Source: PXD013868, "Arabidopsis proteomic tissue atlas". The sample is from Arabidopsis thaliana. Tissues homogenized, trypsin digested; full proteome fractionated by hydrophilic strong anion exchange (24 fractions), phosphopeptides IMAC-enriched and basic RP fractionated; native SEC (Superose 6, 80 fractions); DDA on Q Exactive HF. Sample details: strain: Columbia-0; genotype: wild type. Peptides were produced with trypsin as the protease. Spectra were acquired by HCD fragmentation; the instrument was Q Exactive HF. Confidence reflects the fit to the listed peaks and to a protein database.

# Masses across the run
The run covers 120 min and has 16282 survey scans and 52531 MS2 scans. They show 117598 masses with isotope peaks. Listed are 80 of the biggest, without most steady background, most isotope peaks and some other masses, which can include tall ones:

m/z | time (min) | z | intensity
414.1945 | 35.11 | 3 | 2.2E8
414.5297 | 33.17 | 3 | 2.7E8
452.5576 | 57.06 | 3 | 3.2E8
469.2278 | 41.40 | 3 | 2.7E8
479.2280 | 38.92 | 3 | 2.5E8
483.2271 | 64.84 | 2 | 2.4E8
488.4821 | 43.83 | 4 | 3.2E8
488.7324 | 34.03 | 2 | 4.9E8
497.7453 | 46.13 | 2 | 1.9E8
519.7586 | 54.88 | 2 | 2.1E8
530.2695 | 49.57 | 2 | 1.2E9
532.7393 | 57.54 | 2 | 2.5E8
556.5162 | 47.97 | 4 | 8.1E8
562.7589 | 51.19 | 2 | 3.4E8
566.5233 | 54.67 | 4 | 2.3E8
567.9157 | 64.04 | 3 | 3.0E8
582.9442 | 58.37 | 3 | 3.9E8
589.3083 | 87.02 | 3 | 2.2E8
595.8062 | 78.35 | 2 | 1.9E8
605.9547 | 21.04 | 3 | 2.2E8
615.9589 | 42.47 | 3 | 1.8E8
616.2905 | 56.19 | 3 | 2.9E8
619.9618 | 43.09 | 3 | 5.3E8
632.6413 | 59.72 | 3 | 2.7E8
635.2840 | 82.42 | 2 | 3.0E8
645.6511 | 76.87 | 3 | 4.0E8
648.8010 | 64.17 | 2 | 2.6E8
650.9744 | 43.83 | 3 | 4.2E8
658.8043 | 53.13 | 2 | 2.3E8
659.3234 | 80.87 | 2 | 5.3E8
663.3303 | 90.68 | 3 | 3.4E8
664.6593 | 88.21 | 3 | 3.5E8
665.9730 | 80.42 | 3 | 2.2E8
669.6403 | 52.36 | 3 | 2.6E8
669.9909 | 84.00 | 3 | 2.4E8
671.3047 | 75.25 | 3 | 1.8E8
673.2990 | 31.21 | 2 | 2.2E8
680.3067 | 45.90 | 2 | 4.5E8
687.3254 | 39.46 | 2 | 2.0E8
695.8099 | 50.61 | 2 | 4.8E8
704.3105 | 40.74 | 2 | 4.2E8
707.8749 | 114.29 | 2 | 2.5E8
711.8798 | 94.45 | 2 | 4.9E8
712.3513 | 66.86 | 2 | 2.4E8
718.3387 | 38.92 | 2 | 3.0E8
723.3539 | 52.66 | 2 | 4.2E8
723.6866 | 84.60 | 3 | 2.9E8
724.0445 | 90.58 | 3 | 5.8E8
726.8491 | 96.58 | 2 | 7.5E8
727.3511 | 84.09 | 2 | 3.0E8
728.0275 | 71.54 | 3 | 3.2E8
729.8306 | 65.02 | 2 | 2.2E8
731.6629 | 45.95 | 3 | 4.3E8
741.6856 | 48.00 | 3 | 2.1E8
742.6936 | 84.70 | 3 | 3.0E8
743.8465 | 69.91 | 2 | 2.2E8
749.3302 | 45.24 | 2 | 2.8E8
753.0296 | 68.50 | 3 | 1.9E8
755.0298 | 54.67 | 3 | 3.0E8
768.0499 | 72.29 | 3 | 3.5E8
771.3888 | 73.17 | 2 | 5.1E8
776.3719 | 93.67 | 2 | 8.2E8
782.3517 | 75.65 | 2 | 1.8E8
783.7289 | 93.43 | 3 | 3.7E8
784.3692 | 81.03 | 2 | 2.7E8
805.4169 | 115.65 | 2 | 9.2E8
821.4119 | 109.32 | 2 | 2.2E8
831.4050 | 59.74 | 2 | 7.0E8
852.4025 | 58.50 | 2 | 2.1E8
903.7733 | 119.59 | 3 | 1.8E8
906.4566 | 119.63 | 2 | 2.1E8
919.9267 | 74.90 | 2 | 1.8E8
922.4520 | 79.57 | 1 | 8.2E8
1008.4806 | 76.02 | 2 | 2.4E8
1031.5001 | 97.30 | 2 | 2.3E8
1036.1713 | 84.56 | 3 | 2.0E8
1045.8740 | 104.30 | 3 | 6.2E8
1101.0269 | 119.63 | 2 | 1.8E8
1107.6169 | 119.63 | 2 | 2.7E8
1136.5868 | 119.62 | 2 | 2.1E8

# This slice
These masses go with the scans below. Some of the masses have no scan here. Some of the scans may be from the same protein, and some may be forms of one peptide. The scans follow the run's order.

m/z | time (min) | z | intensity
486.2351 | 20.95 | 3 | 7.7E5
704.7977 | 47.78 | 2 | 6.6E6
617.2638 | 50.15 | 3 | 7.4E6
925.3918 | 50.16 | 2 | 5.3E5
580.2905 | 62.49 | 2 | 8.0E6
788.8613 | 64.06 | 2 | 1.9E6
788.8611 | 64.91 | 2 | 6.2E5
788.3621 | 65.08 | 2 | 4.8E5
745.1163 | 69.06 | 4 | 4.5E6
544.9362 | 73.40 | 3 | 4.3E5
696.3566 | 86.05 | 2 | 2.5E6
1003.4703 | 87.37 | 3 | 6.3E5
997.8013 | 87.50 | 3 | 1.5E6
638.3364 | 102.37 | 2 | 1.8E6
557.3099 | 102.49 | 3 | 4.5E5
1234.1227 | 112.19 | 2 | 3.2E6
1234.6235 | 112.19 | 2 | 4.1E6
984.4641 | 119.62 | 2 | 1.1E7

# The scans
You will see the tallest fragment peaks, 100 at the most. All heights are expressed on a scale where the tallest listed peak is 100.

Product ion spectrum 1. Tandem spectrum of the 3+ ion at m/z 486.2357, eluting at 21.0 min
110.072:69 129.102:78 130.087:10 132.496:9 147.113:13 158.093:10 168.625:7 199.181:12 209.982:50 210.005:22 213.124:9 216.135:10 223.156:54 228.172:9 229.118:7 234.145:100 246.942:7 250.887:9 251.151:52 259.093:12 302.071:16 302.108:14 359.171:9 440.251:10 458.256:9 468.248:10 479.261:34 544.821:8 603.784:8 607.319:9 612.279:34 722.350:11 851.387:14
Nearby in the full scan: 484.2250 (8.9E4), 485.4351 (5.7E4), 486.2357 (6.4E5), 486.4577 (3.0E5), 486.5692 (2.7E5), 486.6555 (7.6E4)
Sequences that fit:
* HLIDQDEKEDSK, very high
Protein: Protein SLOW WALKER 2 (SWA2, F4IDC2)
Annotation:
m/z 147.113: y1+
m/z 234.145: y2+
m/z 603.784: y10++
m/z 251.151: b2+
m/z 479.261: b4+
m/z 607.319: b5+
m/z 722.350: b6+
m/z 851.387: b7+
m/z 612.279: b10++
m/z 129.102: y1-H2O+
m/z 130.087: y1-NH3+
m/z 216.135: y2-H2O+
m/z 359.171: y6-H2O++
m/z 223.156: a2+
m/z 229.118: int ID
m/z 110.072: imm. H

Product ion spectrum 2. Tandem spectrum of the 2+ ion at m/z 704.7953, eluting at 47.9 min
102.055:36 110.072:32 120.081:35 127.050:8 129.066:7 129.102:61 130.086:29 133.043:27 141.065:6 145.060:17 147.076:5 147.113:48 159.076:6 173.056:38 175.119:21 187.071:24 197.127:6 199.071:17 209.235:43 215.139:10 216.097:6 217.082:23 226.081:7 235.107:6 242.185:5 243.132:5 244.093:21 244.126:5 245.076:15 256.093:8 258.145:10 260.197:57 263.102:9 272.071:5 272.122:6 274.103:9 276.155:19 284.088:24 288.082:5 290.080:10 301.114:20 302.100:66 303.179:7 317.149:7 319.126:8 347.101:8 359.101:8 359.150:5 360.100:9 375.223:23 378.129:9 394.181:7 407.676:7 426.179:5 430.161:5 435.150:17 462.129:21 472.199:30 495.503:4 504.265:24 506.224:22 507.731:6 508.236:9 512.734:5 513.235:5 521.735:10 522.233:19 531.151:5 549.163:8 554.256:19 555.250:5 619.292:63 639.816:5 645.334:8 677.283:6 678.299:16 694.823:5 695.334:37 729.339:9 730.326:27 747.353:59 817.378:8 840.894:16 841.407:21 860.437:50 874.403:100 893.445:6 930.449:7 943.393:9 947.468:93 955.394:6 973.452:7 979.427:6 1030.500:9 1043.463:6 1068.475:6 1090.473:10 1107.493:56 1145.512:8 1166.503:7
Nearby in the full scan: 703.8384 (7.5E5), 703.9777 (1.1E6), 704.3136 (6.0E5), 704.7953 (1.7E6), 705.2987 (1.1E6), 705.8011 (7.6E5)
Sequences that fit:
* N[+0.9840]GEC[+57.0215]SLQDEDLK, very high
Protein: Serine/threonine-protein kinase TOUSLED (TOUSLED, Q39238)
Annotation:
m/z 147.113: y1+
m/z 260.197: y2+
m/z 375.223: y3+
m/z 504.265: y4+
m/z 619.292: y5+
m/z 747.353: y6+
m/z 860.437: y7+
m/z 947.468: y8+
m/z 1107.493: y9+
m/z 554.256: y9++
m/z 173.056: b2+
m/z 302.100: b3+
m/z 462.129: b4+
m/z 549.163: b5+
m/z 129.102: y1-H2O+
m/z 130.086: y1-NH3+
m/z 242.185: y2-H2O+
m/z 729.339: y6-H2O+
m/z 730.326: y6-NH3+
m/z 930.449: y8-NH3+
m/z 1090.473: y9-NH3+
m/z 284.088: b3-H2O+
m/z 531.151: b5-H2O+
m/z 145.060: a2+
m/z 274.103: a3+
m/z 159.076: int GE-CO
m/z 187.071: int GE
m/z 216.097: int QD-CO
m/z 217.082: int DE-CO
m/z 244.093: int QD
m/z 245.076: int DE
m/z 272.071: int EC[+57.0215]-H2O
m/z 290.080: int EC[+57.0215]
m/z 347.101: int GEC[+57.0215]
m/z 102.055: imm. E
m/z 133.043: imm. C(cam)

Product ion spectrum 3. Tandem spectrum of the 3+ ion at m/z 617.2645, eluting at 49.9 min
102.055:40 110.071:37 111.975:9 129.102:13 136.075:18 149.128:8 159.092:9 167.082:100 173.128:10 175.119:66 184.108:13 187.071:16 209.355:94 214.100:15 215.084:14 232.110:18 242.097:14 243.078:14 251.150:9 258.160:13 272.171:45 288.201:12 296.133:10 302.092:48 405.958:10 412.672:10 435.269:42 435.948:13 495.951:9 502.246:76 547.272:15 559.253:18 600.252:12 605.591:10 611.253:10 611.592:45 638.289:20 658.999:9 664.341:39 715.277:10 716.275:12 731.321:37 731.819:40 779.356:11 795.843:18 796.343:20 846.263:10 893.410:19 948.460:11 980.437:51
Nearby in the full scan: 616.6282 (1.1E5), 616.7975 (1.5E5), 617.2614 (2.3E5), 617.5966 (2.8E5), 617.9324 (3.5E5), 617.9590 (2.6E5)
Sequences that fit:
* QMEGETGHSNDGGDLFR, very high
Protein: MAP3K epsilon protein kinase 1 (M3KE1, Q9LJD8)
Annotation:
m/z 175.119: y1+
m/z 435.269: y3+
m/z 664.341: y6+
m/z 893.410: y8+
m/z 980.437: y9+
m/z 559.253: y10++
m/z 638.289: y12++
m/z 731.321: y14++
m/z 795.843: y15++
m/z 242.097: b2-H2O+
m/z 243.078: b2-NH3+
m/z 715.277: b7-H2O+
m/z 232.110: a2+
m/z 611.253: precursor-H2O+++
m/z 611.592: precursor-NH3+++
m/z 296.133: int TGH
m/z 102.055: imm. E
m/z 110.071: imm. H
m/z 731.819: y14++ iso1
m/z 796.343: y15++ iso1

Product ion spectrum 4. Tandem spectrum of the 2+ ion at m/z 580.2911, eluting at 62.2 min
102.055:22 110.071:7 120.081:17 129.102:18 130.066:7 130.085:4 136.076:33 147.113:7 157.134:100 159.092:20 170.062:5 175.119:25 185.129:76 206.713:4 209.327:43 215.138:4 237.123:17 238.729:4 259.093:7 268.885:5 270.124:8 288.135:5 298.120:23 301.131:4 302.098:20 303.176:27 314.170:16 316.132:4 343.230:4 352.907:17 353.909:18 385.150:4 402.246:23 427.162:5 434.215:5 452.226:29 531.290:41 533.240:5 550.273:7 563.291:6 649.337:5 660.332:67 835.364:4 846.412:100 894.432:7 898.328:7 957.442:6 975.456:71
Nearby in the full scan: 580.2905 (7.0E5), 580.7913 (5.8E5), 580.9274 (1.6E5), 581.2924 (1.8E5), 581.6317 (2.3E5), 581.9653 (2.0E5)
Sequences that fit:
* ALEWEEVQR, very high
Protein: Protein CHROMATIN REMODELING 20 (ATRX, F4HW51)
Annotation:
m/z 175.119: y1+
m/z 303.176: y2+
m/z 402.246: y3+
m/z 531.290: y4+
m/z 660.332: y5+
m/z 846.412: y6+
m/z 975.456: y7+
m/z 185.129: b2+
m/z 314.170: b3+
m/z 957.442: y7-H2O+
m/z 157.134: a2+
m/z 259.093: int EE
m/z 102.055: imm. E
m/z 159.092: imm. W

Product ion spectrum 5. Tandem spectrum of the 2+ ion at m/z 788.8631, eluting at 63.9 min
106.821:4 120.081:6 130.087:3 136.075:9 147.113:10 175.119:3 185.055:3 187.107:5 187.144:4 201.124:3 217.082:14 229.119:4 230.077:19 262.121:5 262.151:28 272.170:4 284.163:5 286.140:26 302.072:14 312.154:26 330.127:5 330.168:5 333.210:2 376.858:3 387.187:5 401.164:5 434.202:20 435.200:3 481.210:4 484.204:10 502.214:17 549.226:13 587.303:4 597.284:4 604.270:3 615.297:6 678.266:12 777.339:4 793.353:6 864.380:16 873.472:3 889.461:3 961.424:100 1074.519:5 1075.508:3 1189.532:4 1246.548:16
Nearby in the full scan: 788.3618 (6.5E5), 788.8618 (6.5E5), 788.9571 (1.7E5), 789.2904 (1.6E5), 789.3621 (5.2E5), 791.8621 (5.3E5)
Sequences that fit:
* DTIGDLPSVEN[+0.9840]GDSR as its M+1 isotope, high
Protein: DNA (cytosine-5)-methyltransferase 1 (DMT1, P34881)
Annotation:
m/z 175.119: y1+
m/z 262.151: y2+
m/z 434.202: y4+
m/z 549.226: y5+
m/z 678.266: y6+
m/z 777.339: y7+
m/z 864.380: y8+
m/z 961.424: y9+
m/z 481.210: y9++
m/z 1074.519: y10+
m/z 1189.532: y11+
m/z 1246.548: y12+
m/z 217.082: b2+
m/z 330.168: b3+
m/z 387.187: b4+
m/z 502.214: b5+
m/z 615.297: b6+
m/z 312.154: b3-H2O+
m/z 484.204: b5-H2O+
m/z 597.284: b6-H2O+
m/z 587.303: a6+
m/z 187.107: int SV
m/z 201.124: int DL-CO
m/z 229.119: int DL
m/z 284.163: int PSV
m/z 286.140: int IGD
m/z 401.164: int VEN[+0.9840]G

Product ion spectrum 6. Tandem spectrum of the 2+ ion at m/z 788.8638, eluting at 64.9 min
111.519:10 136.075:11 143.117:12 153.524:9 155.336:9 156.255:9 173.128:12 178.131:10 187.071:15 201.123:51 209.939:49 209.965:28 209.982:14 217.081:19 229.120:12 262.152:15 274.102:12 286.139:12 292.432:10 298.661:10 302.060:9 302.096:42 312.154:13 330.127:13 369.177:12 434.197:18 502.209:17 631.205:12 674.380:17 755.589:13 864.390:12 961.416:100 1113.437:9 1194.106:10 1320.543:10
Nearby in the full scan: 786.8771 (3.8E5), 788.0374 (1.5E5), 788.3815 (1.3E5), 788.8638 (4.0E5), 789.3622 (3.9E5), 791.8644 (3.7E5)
Sequences that fit:
* DTIGDLPSVEN[+0.9840]GDSR as its M+1 isotope, moderate
Protein: DNA (cytosine-5)-methyltransferase 1 (DMT1, P34881), if the peptide is right
Annotation:
m/z 262.152: y2+
m/z 434.197: y4+
m/z 961.416: y9+
m/z 217.081: b2+
m/z 502.209: b5+
m/z 312.154: b3-H2O+
m/z 369.177: b4-H2O+
m/z 286.139: int IGD
m/z 302.096: int EN[+0.9840]G

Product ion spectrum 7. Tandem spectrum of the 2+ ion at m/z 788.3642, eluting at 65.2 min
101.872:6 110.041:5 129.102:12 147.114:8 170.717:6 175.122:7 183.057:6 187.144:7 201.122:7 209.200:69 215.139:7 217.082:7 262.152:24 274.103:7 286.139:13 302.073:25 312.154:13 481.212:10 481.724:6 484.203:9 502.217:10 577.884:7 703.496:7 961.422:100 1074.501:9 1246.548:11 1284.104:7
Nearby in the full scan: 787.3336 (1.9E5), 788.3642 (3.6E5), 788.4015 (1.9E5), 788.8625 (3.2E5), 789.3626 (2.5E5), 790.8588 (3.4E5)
Sequences that fit:
* DTIGDLPSVEN[+0.9840]GDSR, moderate
Protein: DNA (cytosine-5)-methyltransferase 1 (DMT1, P34881), if the peptide is right
Annotation:
m/z 175.122: y1+
m/z 262.152: y2+
m/z 961.422: y9+
m/z 481.212: y9++
m/z 1074.501: y10+
m/z 1246.548: y12+
m/z 217.082: b2+
m/z 502.217: b5+
m/z 312.154: b3-H2O+
m/z 484.203: b5-H2O+
m/z 187.144: int TI-CO
m/z 215.139: int TI
m/z 286.139: int IGD

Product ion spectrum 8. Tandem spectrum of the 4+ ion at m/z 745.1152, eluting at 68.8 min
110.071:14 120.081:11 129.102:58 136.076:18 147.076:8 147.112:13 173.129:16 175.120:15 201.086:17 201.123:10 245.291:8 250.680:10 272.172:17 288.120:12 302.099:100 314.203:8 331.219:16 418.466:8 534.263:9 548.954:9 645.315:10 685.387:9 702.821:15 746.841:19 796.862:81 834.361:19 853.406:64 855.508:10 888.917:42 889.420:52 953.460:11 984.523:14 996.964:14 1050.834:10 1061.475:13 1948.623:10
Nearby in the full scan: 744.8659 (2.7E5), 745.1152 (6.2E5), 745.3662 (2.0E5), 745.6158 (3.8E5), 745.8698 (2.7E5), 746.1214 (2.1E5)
Sequences that fit:
* IKEVSQVAESEALTSDQLVDGTDDDRR as its M+1 isotope, high
Protein: DNA (cytosine-5)-methyltransferase 1 (DMT1, P34881)
Annotation:
m/z 175.120: y1+
m/z 331.219: y2+
m/z 834.361: y7+
m/z 645.315: y11++
m/z 702.821: y12++
m/z 796.862: y14++
m/z 853.406: y15++
m/z 888.917: y16++
m/z 953.460: y17++
m/z 996.964: y18++
m/z 1061.475: y19++
m/z 685.387: b6+
m/z 855.508: b8+
m/z 984.523: b9+
m/z 201.086: int AE
m/z 288.120: int AES
m/z 889.420: y16++ iso1

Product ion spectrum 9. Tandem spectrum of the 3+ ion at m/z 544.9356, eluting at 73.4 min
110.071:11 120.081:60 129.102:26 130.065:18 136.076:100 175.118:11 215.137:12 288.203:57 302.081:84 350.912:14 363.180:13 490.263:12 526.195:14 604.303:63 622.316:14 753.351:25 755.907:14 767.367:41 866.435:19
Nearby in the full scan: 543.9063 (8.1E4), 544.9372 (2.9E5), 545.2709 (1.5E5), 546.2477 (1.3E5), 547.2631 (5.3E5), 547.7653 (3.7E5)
Sequences that fit:
* MLHNWALYNSDLR, very high
Protein: DNA (cytosine-5)-methyltransferase 1 (DMT1, P34881)
Annotation:
m/z 175.118: y1+
m/z 288.203: y2+
m/z 490.263: y4+
m/z 604.303: y5+
m/z 767.367: y6+
m/z 753.351: b6+
m/z 866.435: b7+
m/z 110.071: imm. H
m/z 136.076: imm. Y

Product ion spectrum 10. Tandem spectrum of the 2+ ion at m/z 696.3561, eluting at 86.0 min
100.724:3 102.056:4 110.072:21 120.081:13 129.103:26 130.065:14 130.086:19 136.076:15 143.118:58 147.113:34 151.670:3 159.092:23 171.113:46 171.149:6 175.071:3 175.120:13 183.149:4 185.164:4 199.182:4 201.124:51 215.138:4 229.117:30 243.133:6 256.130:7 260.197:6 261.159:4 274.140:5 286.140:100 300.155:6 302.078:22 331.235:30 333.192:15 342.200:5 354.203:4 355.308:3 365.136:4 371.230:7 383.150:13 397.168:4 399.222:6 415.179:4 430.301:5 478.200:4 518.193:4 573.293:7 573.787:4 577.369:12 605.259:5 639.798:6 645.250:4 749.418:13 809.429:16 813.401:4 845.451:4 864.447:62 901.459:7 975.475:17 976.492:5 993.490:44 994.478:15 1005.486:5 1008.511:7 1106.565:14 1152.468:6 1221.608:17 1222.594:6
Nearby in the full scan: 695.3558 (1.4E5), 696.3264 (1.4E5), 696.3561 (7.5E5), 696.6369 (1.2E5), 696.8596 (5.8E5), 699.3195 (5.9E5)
Sequences that fit:
* GLDLEN[+0.9840]GDFVAIK, very high
Protein: MAP3K epsilon protein kinase 1 (M3KE1, Q9LJD8) (or a close relative)
Annotation:
m/z 147.113: y1+
m/z 260.197: y2+
m/z 331.235: y3+
m/z 430.301: y4+
m/z 577.369: y5+
m/z 749.418: y7+
m/z 864.447: y8+
m/z 993.490: y9+
m/z 1106.565: y10+
m/z 1221.608: y11+
m/z 171.113: b2+
m/z 286.140: b3+
m/z 399.222: b4+
m/z 129.103: y1-H2O+
m/z 130.086: y1-NH3+
m/z 975.475: y9-H2O+
m/z 143.118: a2+
m/z 371.230: a4+
m/z 201.124: int LD-CO
m/z 215.138: int LE-CO
m/z 229.117: int LD
m/z 243.133: int LE
m/z 342.200: int LDL
m/z 102.056: imm. E
m/z 120.081: imm. F

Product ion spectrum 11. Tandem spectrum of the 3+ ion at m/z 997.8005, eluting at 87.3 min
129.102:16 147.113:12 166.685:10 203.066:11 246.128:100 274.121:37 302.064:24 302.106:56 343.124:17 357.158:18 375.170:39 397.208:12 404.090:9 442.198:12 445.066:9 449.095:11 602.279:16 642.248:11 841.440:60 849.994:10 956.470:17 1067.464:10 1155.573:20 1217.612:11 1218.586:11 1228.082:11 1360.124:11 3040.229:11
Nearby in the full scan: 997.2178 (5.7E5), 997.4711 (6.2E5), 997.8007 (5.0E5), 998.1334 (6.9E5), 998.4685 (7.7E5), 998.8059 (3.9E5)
Sequences that fit:
* C[+57.0215]LTYNQEDRPDVLTMAQDPYLAYSK, high
Protein: Serine/threonine-protein kinase TOUSLED (TOUSLED, Q39238)
Annotation:
m/z 147.113: y1+
m/z 397.208: y3+
m/z 841.440: y7+
m/z 956.470: y8+
m/z 1155.573: y10+
m/z 274.121: b2+
m/z 375.170: b3+
m/z 129.102: y1-H2O+
m/z 1218.586: y21-H2O++
m/z 357.158: b3-H2O+
m/z 1067.464: b18-NH3++
m/z 246.128: a2+

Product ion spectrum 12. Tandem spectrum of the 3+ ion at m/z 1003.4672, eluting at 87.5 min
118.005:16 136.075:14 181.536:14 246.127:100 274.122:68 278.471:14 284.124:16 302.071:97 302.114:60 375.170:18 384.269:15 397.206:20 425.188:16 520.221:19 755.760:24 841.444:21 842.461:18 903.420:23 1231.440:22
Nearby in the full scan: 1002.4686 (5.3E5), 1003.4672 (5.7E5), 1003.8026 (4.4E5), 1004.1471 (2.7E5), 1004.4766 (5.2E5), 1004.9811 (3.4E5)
Sequences that fit:
* C[+57.0215]LTYNQEDRPDVLTM[+15.9949]AQDPYLAYSK as its M+1 isotope, low
Protein: Serine/threonine-protein kinase TOUSLED (TOUSLED, Q39238), if the peptide is right
Annotation:
m/z 397.206: y3+
m/z 841.444: y7+
m/z 274.122: b2+
m/z 375.170: b3+
m/z 520.221: b4-H2O+
m/z 246.127: a2+
m/z 136.075: imm. Y

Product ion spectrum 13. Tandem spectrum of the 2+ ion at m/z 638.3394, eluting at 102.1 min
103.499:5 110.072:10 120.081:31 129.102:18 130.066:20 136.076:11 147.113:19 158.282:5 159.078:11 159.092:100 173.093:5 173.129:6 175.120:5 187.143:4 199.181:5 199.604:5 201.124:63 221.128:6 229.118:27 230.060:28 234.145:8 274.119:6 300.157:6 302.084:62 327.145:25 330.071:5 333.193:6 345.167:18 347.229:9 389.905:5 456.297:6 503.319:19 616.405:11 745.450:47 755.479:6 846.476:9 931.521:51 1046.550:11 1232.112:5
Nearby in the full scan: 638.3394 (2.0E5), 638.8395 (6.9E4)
Sequences that fit:
* ASWWELGVLSK, very high
Protein: Protein SLOW WALKER 2 (SWA2, F4IDC2)
Annotation:
m/z 147.113: y1+
m/z 234.145: y2+
m/z 347.229: y3+
m/z 503.319: y5+
m/z 616.405: y6+
m/z 745.450: y7+
m/z 931.521: y8+
m/z 159.078: b2+
m/z 129.102: y1-H2O+
m/z 327.145: b3-H2O+
m/z 173.129: int LS-CO
m/z 201.124: int LS
m/z 274.119: int SW
m/z 300.157: int ELG
m/z 159.092: imm. W

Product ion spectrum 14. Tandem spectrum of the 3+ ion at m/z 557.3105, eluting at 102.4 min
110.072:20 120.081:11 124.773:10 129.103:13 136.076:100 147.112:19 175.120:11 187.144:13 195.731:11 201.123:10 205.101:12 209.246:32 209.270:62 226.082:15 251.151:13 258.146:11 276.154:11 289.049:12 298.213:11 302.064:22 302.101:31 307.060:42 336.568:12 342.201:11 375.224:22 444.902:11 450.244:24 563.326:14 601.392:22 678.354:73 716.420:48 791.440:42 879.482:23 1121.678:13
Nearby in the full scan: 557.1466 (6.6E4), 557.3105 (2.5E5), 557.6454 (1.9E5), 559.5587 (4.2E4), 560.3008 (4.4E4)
Sequences that fit:
* LHQALDIYDLLVEK, very high
Protein: Pentatricopeptide repeat-containing protein At4g28010 (At4g28010, Q9SUD8)
Annotation:
m/z 147.112: y1+
m/z 276.154: y2+
m/z 375.224: y3+
m/z 601.392: y5+
m/z 716.420: y6+
m/z 879.482: y7+
m/z 251.151: b2+
m/z 450.244: b4+
m/z 563.326: b5+
m/z 678.354: b6+
m/z 791.440: b7+
m/z 129.103: y1-H2O+
m/z 258.146: y2-H2O+
m/z 342.201: int LDI
m/z 110.072: imm. H
m/z 136.076: imm. Y

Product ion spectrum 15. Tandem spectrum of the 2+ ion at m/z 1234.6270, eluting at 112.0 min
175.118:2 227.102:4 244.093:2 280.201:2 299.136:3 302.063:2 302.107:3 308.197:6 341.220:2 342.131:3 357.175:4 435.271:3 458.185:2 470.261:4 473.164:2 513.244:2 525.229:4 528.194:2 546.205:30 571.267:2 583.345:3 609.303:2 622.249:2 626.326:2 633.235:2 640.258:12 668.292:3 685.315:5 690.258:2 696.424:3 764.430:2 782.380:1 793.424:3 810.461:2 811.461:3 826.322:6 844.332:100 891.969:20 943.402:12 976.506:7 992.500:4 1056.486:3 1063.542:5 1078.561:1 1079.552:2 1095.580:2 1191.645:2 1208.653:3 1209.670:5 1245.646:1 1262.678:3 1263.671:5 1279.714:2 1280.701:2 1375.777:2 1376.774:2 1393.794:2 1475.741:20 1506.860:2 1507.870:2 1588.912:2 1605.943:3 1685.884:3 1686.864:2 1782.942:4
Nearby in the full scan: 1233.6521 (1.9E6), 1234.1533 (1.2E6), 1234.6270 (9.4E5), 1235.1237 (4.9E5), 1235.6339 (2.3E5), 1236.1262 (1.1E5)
Sequences that fit:
* IVQDDNPPIPDSLSPDITDFLR as its M+1 isotope, very high
Protein: MAP3K epsilon protein kinase 1 (M3KE1, Q9LJD8)
Annotation:
m/z 175.118: y1+
m/z 435.271: y3+
m/z 764.430: y6+
m/z 976.506: y8+
m/z 1063.542: y9+
m/z 1263.671: y11+
m/z 1475.741: y13+
m/z 1685.884: y15+
m/z 1782.942: y16+
m/z 891.969: y16++
m/z 341.220: b3+
m/z 571.267: b5+
m/z 685.315: b6+
m/z 782.380: b7+
m/z 992.500: b9+
m/z 1245.646: y11-H2O+
m/z 668.292: b6-NH3+
m/z 308.197: int PPI
m/z 458.185: int VQDD
m/z 473.164: int QDDN

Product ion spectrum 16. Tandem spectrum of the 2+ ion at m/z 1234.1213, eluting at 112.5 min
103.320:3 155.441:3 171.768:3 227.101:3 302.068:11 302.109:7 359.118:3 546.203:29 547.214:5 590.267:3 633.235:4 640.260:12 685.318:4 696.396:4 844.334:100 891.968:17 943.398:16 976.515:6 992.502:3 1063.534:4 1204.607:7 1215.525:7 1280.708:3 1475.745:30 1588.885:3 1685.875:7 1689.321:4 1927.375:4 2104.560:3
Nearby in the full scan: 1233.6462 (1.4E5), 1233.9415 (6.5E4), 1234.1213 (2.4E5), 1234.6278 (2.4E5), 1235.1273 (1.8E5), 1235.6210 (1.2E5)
Sequences that fit:
* IVQDDNPPIPDSLSPDITDFLR, high
Protein: MAP3K epsilon protein kinase 1 (M3KE1, Q9LJD8)
Annotation:
m/z 976.515: y8+
m/z 1063.534: y9+
m/z 1475.745: y13+
m/z 1685.875: y15+
m/z 891.968: y16++
m/z 685.318: b6+
m/z 992.502: b9+
m/z 1204.607: b11+
m/z 359.118: int QDD

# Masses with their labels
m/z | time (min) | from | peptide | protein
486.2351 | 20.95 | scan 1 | HLIDQDEKEDSK | SWA2
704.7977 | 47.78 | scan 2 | N[+0.9840]GEC[+57.0215]SLQDEDLK | TOUSLED
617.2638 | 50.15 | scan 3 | QMEGETGHSNDGGDLFR | M3KE1
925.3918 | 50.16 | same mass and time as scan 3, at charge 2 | QMEGETGHSNDGGDLFR | M3KE1
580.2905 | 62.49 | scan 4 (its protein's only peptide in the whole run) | ALEWEEVQR | ATRX (rests on one peptide)
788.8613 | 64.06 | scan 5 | DTIGDLPSVEN[+0.9840]GDSR as its M+1 isotope | DMT1
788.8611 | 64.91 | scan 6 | DTIGDLPSVEN[+0.9840]GDSR as its M+1 isotope (uncertain) | DMT1, if the peptide is right
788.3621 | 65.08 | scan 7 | DTIGDLPSVEN[+0.9840]GDSR (uncertain) | DMT1, if the peptide is right
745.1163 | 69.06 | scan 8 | IKEVSQVAESEALTSDQLVDGTDDDRR as its M+1 isotope | DMT1
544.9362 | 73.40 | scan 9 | MLHNWALYNSDLR | DMT1
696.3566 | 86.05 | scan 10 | GLDLEN[+0.9840]GDFVAIK | M3KE1 (or a close relative)
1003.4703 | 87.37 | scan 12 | C[+57.0215]LTYNQEDRPDVLTM[+15.9949]AQDPYLAYSK as its M+1 isotope (uncertain) | TOUSLED, if the peptide is right
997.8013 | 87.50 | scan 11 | C[+57.0215]LTYNQEDRPDVLTMAQDPYLAYSK | TOUSLED
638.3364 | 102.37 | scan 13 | ASWWELGVLSK | SWA2
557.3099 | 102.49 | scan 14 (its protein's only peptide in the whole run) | LHQALDIYDLLVEK | At4g28010 (rests on one peptide)
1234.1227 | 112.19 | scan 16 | IVQDDNPPIPDSLSPDITDFLR | M3KE1
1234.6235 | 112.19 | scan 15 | IVQDDNPPIPDSLSPDITDFLR as its M+1 isotope | M3KE1
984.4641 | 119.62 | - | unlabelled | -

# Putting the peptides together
- Scans 1 and 13: 2 peptides of Protein SLOW WALKER 2 (SWA2, F4IDC2). These scans cover residues 751-761 and 1010-1021 of its 1043 residues.
- Scans 2 and 11: 2 peptides of Serine/threonine-protein kinase TOUSLED (TOUSLED, Q39238). These scans cover residues 192-203 and 663-687 of its 688 residues. Scan 12 may belong here too.
- Scans 3, 10, 15 and 16: 3 peptides of MAP3K epsilon protein kinase 1 (M3KE1, Q9LJD8). These scans cover residues 37-49, 231-252 and 525-541 of its 1368 residues. 1 of the peptides could also come from a close relative.
- Scans 5, 8 and 9: 3 peptides of DNA (cytosine-5)-methyltransferase 1 (DMT1, P34881). These scans cover residues 289-315, 392-404 and 1340-1354 of its 1534 residues. Scans 6 and 7 may belong here too.